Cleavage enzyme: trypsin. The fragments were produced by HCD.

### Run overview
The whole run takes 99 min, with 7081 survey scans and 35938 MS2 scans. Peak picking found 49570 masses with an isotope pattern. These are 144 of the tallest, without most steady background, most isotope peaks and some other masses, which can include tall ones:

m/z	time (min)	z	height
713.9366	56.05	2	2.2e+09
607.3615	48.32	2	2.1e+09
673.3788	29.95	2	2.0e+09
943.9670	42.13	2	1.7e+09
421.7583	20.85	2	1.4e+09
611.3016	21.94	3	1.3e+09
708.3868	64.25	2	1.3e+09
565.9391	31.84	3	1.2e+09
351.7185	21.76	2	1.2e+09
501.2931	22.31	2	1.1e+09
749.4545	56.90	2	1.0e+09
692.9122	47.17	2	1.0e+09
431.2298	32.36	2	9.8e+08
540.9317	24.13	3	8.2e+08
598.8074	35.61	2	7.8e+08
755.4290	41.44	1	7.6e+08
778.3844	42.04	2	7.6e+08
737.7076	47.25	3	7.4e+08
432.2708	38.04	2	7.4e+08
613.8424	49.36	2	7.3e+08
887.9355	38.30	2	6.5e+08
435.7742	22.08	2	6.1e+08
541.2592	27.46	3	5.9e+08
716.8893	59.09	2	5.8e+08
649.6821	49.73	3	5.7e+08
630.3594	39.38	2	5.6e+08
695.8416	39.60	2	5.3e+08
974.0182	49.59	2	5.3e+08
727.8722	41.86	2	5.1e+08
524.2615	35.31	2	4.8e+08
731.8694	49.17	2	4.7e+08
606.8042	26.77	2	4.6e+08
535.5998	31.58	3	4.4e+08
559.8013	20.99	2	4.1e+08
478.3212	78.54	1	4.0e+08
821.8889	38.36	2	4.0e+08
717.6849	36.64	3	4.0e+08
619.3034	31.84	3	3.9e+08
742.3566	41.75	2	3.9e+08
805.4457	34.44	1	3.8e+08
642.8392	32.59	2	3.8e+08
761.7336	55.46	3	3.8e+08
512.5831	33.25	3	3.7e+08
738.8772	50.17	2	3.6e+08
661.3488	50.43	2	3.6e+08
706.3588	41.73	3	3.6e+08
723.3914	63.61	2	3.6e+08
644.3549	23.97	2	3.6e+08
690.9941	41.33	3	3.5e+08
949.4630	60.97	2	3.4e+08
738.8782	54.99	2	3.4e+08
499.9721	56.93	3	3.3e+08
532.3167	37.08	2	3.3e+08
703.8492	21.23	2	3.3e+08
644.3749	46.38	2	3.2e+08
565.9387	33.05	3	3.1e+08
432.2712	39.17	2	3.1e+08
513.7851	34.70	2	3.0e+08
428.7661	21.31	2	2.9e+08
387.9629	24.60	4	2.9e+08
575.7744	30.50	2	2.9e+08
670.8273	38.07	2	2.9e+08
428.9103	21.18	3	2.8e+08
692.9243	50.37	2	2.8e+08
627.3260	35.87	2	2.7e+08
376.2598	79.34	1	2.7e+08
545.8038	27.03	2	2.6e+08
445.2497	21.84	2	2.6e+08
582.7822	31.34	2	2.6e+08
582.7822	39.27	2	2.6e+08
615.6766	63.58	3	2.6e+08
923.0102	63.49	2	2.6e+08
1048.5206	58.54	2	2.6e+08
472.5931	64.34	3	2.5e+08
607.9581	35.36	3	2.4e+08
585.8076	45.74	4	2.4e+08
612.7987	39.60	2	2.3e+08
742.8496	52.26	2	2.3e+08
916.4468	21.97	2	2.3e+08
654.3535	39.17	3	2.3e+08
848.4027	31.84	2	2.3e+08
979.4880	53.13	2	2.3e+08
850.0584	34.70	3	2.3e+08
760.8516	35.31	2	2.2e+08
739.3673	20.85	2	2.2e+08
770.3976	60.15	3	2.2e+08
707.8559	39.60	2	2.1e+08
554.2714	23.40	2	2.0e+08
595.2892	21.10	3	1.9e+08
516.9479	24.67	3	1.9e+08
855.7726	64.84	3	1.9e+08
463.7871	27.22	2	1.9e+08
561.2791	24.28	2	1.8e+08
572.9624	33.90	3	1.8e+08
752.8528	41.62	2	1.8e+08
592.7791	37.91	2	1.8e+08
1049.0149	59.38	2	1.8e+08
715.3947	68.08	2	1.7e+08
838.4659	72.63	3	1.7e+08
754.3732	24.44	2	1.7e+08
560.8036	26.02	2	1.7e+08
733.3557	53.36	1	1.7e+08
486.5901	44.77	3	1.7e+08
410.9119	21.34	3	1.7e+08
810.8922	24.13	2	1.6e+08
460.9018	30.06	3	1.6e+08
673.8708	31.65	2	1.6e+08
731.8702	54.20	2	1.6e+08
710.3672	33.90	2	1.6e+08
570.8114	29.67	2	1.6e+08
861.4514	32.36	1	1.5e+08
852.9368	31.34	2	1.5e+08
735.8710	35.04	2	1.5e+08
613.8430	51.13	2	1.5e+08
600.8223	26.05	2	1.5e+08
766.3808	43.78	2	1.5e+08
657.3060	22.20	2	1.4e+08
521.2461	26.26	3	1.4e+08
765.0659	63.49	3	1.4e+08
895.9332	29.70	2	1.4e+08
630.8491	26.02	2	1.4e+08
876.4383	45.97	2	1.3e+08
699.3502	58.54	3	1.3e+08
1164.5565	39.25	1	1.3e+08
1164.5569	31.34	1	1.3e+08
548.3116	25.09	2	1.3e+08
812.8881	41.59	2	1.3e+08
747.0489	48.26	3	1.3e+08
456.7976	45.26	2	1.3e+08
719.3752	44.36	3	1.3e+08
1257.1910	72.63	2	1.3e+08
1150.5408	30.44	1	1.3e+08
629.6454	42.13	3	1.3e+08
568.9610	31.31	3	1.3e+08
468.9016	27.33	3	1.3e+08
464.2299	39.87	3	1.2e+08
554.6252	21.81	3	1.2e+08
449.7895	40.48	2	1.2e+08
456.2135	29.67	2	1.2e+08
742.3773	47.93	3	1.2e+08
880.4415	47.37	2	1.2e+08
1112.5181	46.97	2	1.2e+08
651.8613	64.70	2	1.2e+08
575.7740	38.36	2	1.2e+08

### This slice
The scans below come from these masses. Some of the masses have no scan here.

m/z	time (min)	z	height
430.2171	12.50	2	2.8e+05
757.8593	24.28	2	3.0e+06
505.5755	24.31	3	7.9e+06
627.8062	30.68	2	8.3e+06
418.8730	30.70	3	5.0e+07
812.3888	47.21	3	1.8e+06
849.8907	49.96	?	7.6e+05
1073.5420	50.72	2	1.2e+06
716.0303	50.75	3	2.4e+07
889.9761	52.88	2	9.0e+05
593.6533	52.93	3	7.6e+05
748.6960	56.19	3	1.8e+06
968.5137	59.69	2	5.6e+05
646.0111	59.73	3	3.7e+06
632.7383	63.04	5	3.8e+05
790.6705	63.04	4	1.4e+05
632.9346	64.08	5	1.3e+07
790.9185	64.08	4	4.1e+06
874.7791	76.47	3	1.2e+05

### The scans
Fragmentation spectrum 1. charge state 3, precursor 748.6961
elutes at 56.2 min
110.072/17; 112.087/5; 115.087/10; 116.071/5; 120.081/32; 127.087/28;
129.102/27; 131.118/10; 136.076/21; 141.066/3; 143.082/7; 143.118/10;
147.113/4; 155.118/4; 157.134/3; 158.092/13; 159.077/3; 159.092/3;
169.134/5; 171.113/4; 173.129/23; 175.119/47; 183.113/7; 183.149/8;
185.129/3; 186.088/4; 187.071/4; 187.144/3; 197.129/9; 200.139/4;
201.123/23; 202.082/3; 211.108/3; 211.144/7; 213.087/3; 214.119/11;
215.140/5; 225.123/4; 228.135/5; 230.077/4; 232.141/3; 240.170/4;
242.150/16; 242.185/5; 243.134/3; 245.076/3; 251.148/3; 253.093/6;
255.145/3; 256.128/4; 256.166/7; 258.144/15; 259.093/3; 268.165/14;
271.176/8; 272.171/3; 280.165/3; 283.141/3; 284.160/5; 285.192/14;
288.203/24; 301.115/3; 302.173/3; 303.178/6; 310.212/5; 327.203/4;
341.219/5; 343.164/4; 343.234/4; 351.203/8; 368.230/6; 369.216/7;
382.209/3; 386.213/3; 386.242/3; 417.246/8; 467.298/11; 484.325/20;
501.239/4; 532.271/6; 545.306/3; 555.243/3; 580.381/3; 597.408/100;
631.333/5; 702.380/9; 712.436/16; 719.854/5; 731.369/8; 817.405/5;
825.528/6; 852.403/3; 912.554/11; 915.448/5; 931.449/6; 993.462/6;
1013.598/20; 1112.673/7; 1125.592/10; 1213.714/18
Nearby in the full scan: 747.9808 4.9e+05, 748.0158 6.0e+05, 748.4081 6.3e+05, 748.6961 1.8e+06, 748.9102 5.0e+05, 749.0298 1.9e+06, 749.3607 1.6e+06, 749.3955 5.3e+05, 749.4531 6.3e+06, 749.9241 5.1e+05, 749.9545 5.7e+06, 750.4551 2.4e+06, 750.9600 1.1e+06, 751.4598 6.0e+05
Peptide: AALALHDC[Carbamidomethyl]FSNLNDAVDEIR - 99%
Explained peaks:
y1	175.119
immonium F	120.081
y2	288.203
immonium H	110.072
y1-17	158.092
a2	115.087
y6	702.380
y3	417.246
y2-17	271.176
b3	256.166
b2	143.082
y4	532.271
y8	931.449
immonium R-17	112.087
y7	817.405
int LND	343.164
b4	327.203
b8	852.403
int NDA	301.115
Likely also present: SLGIPLSVLDDNPR/2 at m/z 748.41, with b2 201.123, b3 258.144, y2 272.171, y3 386.213, y4 501.239, y8 915.448, y10 1125.592

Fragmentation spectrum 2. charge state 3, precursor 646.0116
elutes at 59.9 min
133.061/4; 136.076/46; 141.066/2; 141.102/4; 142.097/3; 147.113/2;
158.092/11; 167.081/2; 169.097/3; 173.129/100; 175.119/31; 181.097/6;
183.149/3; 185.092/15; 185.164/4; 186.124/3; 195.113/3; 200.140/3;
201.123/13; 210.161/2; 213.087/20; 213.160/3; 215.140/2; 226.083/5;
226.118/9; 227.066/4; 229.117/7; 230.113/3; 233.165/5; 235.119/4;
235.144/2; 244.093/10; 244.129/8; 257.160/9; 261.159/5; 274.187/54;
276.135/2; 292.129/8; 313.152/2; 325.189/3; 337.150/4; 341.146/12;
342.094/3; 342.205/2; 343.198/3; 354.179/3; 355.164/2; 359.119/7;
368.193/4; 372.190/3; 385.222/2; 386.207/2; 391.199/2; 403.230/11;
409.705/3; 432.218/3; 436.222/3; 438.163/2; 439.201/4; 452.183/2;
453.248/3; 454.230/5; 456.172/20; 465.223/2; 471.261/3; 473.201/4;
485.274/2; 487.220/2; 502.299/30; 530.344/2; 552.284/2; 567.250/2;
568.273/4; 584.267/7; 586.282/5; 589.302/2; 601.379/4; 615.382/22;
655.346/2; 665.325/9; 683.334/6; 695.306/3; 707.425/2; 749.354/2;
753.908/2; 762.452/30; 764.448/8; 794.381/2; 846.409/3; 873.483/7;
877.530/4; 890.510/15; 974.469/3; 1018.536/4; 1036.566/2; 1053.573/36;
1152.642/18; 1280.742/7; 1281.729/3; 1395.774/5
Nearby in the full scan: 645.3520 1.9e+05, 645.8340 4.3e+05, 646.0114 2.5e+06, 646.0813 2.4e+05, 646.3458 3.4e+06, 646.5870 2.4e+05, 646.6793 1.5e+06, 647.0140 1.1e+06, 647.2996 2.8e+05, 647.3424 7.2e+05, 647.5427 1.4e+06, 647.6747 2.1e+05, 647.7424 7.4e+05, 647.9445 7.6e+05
Peptide: SIPDQDKVYQFIVEVR - 99%
Explained peaks:
a2	173.129
y2	274.187
immonium Y	136.076
y8	1053.573
y1	175.119
y4	502.299
y6	762.452
y5	615.382
int PDQD	456.172
int PD	213.087
y9	1152.642
int PD-28	185.092
y7	890.510
b2	201.123
int PDQ	341.146
y3	403.230
y1-17	158.092
int DQ	244.093
y2-17	257.160
int YQ	292.129
int DK	244.129
int PDQDK	584.267
y7-17	873.483
int DQD	359.119
y10	1280.742
int VE	229.117
int PDQDKV	683.334
int FI-28	233.165
int FI	261.159
y11	1395.774
int IPDQ	454.230
int IV-28	185.164
int YQF	439.201
int DKV	343.198
int IV	213.160
int QDK	372.190
int VYQ	391.199
y12-17(2+)	753.908
y4-17	485.274
int QF	276.135
int YQFI	552.284
y3-18	385.222
y3-17	386.207
int IVE	342.205

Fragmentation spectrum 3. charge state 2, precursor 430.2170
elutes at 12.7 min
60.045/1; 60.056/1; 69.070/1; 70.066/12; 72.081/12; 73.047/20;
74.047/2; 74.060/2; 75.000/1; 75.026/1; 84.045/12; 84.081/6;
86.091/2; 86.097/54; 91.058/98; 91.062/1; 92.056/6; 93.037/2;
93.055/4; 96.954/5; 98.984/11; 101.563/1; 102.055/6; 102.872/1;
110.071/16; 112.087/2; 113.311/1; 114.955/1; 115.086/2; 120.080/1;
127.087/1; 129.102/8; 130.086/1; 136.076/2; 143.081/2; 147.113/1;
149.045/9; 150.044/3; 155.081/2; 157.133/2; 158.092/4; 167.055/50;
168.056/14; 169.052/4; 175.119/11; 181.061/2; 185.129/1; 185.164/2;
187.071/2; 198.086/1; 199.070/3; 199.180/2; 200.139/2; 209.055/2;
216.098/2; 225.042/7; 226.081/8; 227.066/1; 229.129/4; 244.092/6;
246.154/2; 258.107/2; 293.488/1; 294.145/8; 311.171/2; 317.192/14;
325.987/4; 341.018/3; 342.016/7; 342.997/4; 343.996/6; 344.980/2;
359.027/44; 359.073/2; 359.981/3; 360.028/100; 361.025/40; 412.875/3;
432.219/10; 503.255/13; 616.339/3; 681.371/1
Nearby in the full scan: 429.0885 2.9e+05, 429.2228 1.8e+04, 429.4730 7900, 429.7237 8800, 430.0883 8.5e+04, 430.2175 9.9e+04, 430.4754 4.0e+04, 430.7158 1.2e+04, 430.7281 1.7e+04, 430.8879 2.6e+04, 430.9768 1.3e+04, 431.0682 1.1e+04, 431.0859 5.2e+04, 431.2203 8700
Peptide: ENIADAAR - 99%
Explained peaks:
immonium L/I	86.097
y3	317.192
y5	503.255
immonium E-18	84.045
y1	175.119
y4	432.219
b2-18	226.081
a1	102.055
b2	244.092
y1-17	158.092
y2-17	229.129
y6	616.339
y2	246.154
a2	216.098
immonium R-17	112.087
b2-17	227.066

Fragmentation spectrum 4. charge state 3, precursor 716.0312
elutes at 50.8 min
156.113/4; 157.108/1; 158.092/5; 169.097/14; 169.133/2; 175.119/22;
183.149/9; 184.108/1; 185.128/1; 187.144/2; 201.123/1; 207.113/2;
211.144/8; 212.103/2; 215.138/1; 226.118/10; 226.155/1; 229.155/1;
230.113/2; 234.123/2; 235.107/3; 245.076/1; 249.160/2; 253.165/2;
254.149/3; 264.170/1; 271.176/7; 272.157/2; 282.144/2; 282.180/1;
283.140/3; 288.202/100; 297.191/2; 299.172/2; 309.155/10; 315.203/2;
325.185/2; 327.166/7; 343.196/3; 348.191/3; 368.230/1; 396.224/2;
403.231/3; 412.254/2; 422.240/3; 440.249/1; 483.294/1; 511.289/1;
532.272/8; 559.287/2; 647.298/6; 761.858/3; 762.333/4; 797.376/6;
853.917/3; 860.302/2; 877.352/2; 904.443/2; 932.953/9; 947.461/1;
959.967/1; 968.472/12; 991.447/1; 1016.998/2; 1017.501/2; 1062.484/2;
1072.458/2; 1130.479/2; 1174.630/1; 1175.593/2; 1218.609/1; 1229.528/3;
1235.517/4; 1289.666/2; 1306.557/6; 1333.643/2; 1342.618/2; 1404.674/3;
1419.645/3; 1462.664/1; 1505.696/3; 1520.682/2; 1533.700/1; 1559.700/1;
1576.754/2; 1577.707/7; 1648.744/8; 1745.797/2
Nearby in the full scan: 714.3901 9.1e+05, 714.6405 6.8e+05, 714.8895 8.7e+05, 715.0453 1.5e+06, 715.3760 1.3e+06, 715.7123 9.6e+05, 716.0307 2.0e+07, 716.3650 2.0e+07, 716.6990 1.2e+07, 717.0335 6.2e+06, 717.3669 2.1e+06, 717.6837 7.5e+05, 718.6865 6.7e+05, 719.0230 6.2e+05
Peptide: LPAGTIGYLVNRDDEEDLR - 98%
Explained peaks:
y2	288.202
y1	175.119
int PA	169.097
y17(2+)	968.472
int PAG	226.118
a2	183.149
y16(2+)	932.953
b2	211.144
y4	532.272
int PAGT	327.166
y2-17	271.176
y13(2+)	797.376
y1-17	158.092
b5-18	422.240
y14(2+)	853.917
y3	403.231
int AGTI	343.196
int AGT	230.113
y18(2+) iso1	1017.501
int TI-28	187.144
int AGT-18	212.103
a5	412.254
y18(2+)	1016.998
y15(2+)	904.443
y17-17(2+)	959.967
b3	282.180
b5	440.249
y1-18	157.108
int TI	215.138
b3-18	264.170
int DE	245.076

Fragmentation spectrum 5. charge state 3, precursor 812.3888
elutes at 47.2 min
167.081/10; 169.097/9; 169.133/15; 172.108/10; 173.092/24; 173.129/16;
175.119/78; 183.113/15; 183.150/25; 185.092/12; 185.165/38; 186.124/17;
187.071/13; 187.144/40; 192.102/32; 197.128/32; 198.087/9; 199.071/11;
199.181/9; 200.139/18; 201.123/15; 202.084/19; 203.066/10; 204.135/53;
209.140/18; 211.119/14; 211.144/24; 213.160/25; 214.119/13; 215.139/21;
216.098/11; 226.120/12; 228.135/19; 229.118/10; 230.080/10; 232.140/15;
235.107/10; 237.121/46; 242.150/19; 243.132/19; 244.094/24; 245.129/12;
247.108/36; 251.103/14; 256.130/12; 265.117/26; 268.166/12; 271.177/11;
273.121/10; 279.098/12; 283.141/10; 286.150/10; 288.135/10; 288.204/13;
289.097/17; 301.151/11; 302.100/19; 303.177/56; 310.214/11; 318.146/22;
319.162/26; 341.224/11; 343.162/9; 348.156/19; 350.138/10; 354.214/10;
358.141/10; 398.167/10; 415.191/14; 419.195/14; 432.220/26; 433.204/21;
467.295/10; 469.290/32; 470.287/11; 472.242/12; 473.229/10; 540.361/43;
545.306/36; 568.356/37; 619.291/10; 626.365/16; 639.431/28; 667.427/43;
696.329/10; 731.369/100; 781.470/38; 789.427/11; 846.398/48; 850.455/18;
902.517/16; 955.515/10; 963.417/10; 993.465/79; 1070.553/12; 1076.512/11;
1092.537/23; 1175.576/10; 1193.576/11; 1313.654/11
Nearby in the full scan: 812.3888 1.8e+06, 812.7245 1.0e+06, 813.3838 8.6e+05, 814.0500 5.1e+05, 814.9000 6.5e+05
Peptide: ATYTLNSDGTVHVLNETWNN[Deamidated]GK - 85%; something unlisted - 15%
Explained peaks:
b18-17(2+)	993.465
y2	204.135
y3	319.162
b2	173.092
b3-18	318.146
y4	433.204
y2-18	186.124
b4-18	419.195
y9	1076.512
y3-18	301.151
y10	1175.576
y5	619.291
y8	963.417

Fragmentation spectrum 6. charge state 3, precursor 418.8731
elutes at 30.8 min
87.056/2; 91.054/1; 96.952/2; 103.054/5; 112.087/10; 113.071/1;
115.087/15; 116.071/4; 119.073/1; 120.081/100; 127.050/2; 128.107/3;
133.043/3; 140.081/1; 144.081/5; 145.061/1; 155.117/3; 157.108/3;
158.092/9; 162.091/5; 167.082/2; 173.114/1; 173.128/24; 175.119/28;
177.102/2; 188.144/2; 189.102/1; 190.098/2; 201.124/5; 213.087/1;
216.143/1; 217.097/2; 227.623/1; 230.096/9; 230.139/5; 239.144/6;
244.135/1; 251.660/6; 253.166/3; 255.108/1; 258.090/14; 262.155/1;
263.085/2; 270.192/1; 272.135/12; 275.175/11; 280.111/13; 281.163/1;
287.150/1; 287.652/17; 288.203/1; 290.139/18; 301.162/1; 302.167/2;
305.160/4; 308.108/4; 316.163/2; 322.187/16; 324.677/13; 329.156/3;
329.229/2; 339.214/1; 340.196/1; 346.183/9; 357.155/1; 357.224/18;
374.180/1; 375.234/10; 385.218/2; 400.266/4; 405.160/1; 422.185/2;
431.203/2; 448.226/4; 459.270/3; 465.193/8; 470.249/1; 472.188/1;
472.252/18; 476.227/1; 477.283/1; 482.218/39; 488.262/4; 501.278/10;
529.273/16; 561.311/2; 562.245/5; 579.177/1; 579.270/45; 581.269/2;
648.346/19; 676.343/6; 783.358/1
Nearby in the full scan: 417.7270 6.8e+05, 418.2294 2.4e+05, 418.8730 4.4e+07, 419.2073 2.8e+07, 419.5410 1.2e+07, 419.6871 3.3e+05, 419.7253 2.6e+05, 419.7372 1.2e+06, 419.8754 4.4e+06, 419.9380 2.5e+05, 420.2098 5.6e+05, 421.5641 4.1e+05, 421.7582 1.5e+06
Peptide: SIRN[Deamidated]GFPC[Carbamidomethyl]FR - 99%
Explained peaks:
immonium F	120.081
y4	579.270
y3	482.218
y1	175.119
a2	173.128
a6	648.346
y4(2+)	290.139
b4	472.252
b3	357.224
b5	529.273
y2	322.187
int PC[Carbamidomethyl]	258.090
int C[Carbamidomethyl]F-28	280.111
int RN[Deamidated]	272.135
immonium R-17	112.087
a5	501.278
int PC[Carbamidomethyl]-28	230.096
y1-17	158.092
y3-17	465.193
b6	676.343
b2	201.124
y4-17	562.245
y2-17	305.160
int C[Carbamidomethyl]F	308.108
y1-18	157.108
immonium C(cam)	133.043
int RN[Deamidated]G	329.156
a3	329.229
int IRN[Deamidated]	385.218
b3-17	340.196
b3-18	339.214
int IR	270.192
int FPC[Carbamidomethyl]	405.160
b4-18(2+)	227.623
int RN[Deamidated]GF	476.227
y6	783.358

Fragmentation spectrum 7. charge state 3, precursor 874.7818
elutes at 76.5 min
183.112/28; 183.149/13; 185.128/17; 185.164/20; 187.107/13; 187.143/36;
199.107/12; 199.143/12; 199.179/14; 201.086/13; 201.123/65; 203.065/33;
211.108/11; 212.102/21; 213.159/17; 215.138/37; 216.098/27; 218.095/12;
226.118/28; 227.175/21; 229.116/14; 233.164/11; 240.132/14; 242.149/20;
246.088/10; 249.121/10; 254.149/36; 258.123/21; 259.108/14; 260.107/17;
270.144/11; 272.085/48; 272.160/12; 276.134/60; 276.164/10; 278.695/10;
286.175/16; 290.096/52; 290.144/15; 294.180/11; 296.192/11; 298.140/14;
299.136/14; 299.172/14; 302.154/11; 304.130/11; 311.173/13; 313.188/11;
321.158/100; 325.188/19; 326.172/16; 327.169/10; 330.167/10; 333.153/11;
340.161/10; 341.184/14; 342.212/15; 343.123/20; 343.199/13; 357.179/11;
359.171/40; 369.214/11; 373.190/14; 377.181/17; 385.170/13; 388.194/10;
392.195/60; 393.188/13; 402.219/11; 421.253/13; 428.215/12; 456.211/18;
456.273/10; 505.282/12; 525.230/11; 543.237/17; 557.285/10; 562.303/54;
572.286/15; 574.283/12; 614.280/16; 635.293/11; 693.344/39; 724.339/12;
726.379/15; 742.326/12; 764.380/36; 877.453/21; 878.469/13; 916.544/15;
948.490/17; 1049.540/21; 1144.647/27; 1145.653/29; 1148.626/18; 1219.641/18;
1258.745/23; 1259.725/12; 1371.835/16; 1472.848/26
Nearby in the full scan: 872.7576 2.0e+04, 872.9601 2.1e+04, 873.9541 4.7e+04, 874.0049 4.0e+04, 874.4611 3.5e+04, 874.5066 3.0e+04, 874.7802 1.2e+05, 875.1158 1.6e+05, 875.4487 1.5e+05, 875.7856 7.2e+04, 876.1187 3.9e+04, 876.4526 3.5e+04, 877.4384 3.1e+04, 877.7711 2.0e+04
Peptide: SDSLASAGATSVVAWAVTALAMGLAC[Propionamide]K - 75%; something unlisted - 25%
Explained peaks:
y2	321.158
y3	392.195
y5	562.303
b3	290.096
b3-18	272.085
int LAC[Propionamide]	359.171
y6	693.344
int SLA-18	254.149
y7	764.380
b2	203.065
int SAG	216.098
y10	1049.540
y8	877.453
int GLA	242.149
y12	1219.641
y11	1148.626
b5-18	456.211
int AMG	260.107
y9	948.490
b6-18	543.237
int SVV	286.175
b7-18	614.280
int LAMG	373.190
b4-18	385.170
int SLA	272.160
y4	505.282
b9-18	742.326
y2-17	304.130
int MGL	302.154

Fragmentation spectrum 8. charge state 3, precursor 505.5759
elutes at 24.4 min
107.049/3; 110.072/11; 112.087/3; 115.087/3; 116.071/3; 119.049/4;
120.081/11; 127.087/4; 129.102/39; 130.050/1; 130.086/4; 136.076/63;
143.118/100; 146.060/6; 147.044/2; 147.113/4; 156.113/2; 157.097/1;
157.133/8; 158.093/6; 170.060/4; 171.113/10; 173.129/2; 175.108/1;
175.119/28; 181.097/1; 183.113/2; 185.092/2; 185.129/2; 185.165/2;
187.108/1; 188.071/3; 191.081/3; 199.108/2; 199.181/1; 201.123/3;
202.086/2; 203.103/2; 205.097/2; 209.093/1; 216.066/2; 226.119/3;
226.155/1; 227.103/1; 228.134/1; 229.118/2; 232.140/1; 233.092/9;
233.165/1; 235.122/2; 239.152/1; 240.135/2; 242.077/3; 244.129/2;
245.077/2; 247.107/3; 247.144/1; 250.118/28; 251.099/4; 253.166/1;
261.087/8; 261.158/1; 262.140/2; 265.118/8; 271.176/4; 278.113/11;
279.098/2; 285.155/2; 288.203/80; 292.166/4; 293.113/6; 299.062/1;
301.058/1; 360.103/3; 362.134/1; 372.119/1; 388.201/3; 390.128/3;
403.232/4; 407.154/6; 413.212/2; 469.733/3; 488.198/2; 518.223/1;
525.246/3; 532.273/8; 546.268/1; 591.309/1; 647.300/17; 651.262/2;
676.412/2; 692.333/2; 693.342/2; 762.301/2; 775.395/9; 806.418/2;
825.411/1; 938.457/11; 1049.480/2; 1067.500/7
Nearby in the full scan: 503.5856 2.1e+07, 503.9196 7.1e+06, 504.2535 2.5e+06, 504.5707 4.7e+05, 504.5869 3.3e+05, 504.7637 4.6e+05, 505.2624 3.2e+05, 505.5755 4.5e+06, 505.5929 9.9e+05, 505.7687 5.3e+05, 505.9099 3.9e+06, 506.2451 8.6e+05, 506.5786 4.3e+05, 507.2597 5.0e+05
Peptide: GINYEYKDEDLR - 99%
Explained peaks:
a2	143.118
y2	288.203
immonium Y	136.076
y1	175.119
int NY-28	250.118
y5	647.300
y7	938.457
int NY	278.113
b2	171.113
y6	775.395
int YE-28	265.118
y4	532.273
y8	1067.500
int NYE	407.154
y1-17	158.093
int YE	293.113
y3	403.232
y2-17	271.176
int YK	292.166
y6(2+)	388.201
y7(2+)	469.733
immonium R-17	112.087
int DED	360.103
int DL-28	201.123
y8-18(2+)	525.246
int KD	244.129
y8-18	1049.480
int DL	229.118
int DE	245.077
int KDED	488.198
b3	285.155
int IN	228.134

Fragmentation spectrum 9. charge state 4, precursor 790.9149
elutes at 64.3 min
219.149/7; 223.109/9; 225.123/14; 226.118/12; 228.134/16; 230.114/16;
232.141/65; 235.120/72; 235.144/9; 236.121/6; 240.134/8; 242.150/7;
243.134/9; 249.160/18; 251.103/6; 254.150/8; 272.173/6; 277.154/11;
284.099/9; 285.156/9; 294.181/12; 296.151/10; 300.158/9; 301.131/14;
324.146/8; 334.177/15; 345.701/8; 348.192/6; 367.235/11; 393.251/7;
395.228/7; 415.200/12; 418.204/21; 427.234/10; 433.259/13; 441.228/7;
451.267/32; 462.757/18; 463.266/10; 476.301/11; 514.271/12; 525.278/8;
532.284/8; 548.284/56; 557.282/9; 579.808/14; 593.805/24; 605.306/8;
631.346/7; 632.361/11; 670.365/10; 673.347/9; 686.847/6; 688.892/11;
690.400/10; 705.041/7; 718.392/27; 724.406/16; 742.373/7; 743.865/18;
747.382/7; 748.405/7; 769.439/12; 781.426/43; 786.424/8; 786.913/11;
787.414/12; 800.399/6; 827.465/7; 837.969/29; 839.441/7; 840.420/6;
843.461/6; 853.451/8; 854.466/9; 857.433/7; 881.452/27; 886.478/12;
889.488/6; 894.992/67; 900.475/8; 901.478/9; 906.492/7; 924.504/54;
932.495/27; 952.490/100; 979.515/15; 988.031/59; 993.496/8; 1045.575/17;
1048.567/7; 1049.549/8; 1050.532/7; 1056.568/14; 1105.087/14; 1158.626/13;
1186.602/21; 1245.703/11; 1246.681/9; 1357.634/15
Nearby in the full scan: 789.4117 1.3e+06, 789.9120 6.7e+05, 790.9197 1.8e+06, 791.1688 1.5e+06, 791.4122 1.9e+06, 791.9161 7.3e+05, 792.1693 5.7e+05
Peptide: LYRN[Deamidated]GIYAPHWNINANSLLYVIRGEGR - 98%
Explained peaks:
b8	952.490
int PH	235.120
y16(2+)	894.992
y2	232.141
y17(2+)	988.031
b4	548.284
y14(2+)	781.426
y15(2+)	837.969
b7	881.452
y8-17	932.495
b6	718.392
b10(2+)	593.805
b10	1186.602
y4	418.204
a2	249.160
b12(2+)	743.865
y9-17	1045.575
y13(2+)	724.406
int NI	228.134
int GIY	334.177
y17-17(2+)	979.515
y19(2+)	1105.087
y18(2+)	1056.568
int WN	301.131
b3	433.259
y7-17	769.439
y16-17(2+)	886.478
y11-17	1245.703
b2	277.154
y12(2+)	688.892
a6	690.400
y6-17	670.365
int HW-28	296.151
y5-17	557.282
prec-18(4+)	786.424
int HW	324.146
b9	1049.549
b9(2+)	525.278
b17(2+)	993.496
b5	605.306
b14(2+)	857.433
b7(2+)	441.228
int IYA	348.192
b13(2+)	800.399
b11(2+)	686.847

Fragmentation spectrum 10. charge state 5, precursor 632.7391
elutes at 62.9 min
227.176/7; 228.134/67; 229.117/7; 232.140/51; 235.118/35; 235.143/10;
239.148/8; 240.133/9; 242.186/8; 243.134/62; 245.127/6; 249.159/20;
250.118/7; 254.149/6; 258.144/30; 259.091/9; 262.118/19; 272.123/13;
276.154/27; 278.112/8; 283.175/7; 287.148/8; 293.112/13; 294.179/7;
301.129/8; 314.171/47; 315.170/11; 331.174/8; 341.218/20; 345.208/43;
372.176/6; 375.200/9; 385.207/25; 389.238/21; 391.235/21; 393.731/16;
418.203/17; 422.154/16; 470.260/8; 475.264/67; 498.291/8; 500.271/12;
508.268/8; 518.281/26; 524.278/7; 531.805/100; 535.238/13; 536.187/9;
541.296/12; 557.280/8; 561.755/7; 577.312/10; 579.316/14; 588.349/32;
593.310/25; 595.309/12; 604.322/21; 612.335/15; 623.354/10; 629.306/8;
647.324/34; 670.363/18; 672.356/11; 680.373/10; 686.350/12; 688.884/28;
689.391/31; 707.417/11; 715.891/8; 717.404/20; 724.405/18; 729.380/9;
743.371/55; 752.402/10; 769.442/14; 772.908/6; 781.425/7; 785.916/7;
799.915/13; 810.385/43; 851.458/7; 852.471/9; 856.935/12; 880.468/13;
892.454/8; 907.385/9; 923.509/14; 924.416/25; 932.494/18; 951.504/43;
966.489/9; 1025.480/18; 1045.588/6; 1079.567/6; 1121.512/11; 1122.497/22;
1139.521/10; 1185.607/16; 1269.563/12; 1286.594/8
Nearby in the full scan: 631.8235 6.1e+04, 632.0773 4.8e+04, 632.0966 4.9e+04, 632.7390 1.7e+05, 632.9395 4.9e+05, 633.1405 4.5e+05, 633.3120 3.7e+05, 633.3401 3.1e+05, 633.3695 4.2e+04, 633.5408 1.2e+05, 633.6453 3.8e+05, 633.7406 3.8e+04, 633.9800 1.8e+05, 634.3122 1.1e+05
Against scan 9, the neutral mass is about 0.97 Da lighter. The peaks in common include that scan's y2, y4, y12(2+), y13(2+) and y14(2+). Shifted by that mass: scan 9's b5 to 604.322, b6 to 717.404, b7 to 880.468, b8 to 951.504, b10 to 1185.607.
Peptide: LYRNGIYAPHWNINANSLLYVIRGEGR - 99%
Explained peaks:
y9(2+)	531.805
y8(2+)	475.264
b12(2+)	743.371
y2	232.140
b8	951.504
y10(2+)	588.349
y12(2+) iso1	689.391
y12(2+)	688.884
b10(2+)	593.310
b5	604.322
a2	249.159
b6	717.404
y8-17	932.494
y6-17	670.363
y13(2+)	724.405
y4	418.203
b10	1185.607
y7(2+)	393.731
a8	923.509
b13(2+)	799.915
int PHWN	535.238
b7	880.468
b14(2+)	856.935
b11(2+)	686.350
b15(3+)	595.309
y11-17(2+)	623.354
y12-17(2+)	680.373
a7	852.471
y5-17	557.280
y13-17(2+)	715.891
b15(2+)	892.454
y14(2+)	781.425
y14-17(2+)	772.908
Likely also present: NILEAAFNTNYEEIEK/3 at m/z 633.31, with b2 228.134, y2 276.154, b3 341.218, y3 389.238, b4 470.260, y4 518.281, b5 541.296, b6 612.335, y5 647.324, y6 810.385, y8 1025.480, y9 1139.521, y10 1286.594

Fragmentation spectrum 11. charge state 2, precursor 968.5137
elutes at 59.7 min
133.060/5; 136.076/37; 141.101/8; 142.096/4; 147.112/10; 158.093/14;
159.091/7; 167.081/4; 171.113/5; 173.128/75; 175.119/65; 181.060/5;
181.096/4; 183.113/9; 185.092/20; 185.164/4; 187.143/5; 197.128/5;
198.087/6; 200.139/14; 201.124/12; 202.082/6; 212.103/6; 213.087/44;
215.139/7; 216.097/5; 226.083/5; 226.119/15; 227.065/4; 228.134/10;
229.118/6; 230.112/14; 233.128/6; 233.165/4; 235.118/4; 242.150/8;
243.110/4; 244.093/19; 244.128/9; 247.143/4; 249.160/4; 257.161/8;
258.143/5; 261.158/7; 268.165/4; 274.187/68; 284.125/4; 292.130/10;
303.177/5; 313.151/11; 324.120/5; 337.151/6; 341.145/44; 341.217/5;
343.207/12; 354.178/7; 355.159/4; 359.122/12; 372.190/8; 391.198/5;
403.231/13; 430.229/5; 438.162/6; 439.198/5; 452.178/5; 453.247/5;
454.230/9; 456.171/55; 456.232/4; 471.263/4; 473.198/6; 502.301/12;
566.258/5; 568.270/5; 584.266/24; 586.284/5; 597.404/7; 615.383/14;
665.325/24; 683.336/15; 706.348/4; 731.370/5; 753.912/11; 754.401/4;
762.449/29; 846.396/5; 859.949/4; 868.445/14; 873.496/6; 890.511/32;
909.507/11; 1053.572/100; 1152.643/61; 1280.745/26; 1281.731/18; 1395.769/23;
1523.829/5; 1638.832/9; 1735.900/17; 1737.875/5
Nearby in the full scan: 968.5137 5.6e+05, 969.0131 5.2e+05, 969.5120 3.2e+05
The same neutral mass as scan 2, in a different charge state and at about the same time. The peaks in common include that scan's y4, y5, y6, y7, y8, y9, y10 and y11.
Peptide: SIPDQDKVYQFIVEVR - 99%
Explained peaks:
y8	1053.572
a2	173.128
y2	274.187
y1	175.119
y9	1152.643
int PDQD	456.171
int PD	213.087
int PDQ	341.145
immonium Y	136.076
y7	890.511
y6	762.449
y10	1280.745
int PDQDK	584.266
y11	1395.769
int PD-28	185.092
int DQ	244.093
y14	1735.900
int PDQDKV	683.336
y1-17	158.093
y5	615.383
y14(2+)	868.445
y3	403.231
int DQD	359.122
y4	502.301
b2	201.124
y12-17(2+)	753.912
int YQ	292.130
int DK	244.128
b2-18	183.113
int IPDQ	454.230
y13	1638.832
int QDK	372.190
y2-17	257.161
int FI	261.158
int VE	229.118
y7-17	873.496
int DQ-28	216.097
y12	1523.829
int VYQ	391.198
int YQF	439.198
int FI-28	233.165
y14-17(2+)	859.949

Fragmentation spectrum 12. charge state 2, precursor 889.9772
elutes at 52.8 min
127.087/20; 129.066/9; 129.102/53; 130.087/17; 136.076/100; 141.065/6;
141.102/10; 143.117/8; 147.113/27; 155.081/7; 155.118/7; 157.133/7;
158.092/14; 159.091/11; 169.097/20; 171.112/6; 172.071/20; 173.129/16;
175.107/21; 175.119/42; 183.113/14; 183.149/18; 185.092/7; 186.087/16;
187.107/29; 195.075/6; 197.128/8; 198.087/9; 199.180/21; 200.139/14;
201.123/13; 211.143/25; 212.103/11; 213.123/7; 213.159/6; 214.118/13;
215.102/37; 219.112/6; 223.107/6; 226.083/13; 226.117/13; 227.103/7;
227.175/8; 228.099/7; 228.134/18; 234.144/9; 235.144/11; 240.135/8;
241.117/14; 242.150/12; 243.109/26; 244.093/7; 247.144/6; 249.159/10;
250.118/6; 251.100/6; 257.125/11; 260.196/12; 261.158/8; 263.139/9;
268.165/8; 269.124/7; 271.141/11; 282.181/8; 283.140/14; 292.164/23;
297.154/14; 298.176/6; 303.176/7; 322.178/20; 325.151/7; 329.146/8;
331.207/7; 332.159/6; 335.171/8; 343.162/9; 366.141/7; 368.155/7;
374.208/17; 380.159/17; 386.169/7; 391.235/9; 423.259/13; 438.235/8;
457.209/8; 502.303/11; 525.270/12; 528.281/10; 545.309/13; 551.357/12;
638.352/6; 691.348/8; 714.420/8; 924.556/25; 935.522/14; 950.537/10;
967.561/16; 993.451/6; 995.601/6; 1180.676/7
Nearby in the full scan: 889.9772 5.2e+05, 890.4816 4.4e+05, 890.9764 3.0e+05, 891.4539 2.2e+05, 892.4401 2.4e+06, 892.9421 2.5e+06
Peptide: VDVNGNNAAPLYKYLK - 99%
Explained peaks:
immonium Y	136.076
y1-18	129.102
b2	215.102
a2	187.107
y1	147.113
y7	924.556
int PLY	374.208
y1-17	130.087
y3	423.259
y2	260.196
y4	551.357
int PLYK	502.303
int VNG	271.141
int NAA	257.125
int APL	282.181
int AAP	240.135
int DVN	329.146
y5	714.420
y10	1180.676
int DVNG	386.169
y8	995.601

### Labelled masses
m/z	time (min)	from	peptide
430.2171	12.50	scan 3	ENIADAAR
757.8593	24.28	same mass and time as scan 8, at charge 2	GINYEYKDEDLR
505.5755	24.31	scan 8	GINYEYKDEDLR
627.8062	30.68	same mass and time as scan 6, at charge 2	SIRN[Deamidated]GFPC[Carbamidomethyl]FR
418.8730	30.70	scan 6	SIRN[Deamidated]GFPC[Carbamidomethyl]FR
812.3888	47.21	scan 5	ATYTLNSDGTVHVLNETWNN[Deamidated]GK
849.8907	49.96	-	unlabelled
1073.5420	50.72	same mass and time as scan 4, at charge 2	LPAGTIGYLVNRDDEEDLR
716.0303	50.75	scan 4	LPAGTIGYLVNRDDEEDLR
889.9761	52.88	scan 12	VDVNGNNAAPLYKYLK
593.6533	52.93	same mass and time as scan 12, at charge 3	VDVNGNNAAPLYKYLK
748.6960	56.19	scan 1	AALALHDC[Carbamidomethyl]FSNLNDAVDEIR
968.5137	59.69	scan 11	SIPDQDKVYQFIVEVR
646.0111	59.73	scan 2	SIPDQDKVYQFIVEVR
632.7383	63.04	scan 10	LYRNGIYAPHWNINANSLLYVIRGEGR
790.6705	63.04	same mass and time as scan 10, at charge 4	LYRNGIYAPHWNINANSLLYVIRGEGR
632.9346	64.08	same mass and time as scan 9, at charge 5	LYRN[Deamidated]GIYAPHWNINANSLLYVIRGEGR
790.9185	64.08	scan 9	LYRN[Deamidated]GIYAPHWNINANSLLYVIRGEGR
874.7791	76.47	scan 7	SDSLASAGATSVVAWAVTALAMGLAC[Propionamide]K (uncertain)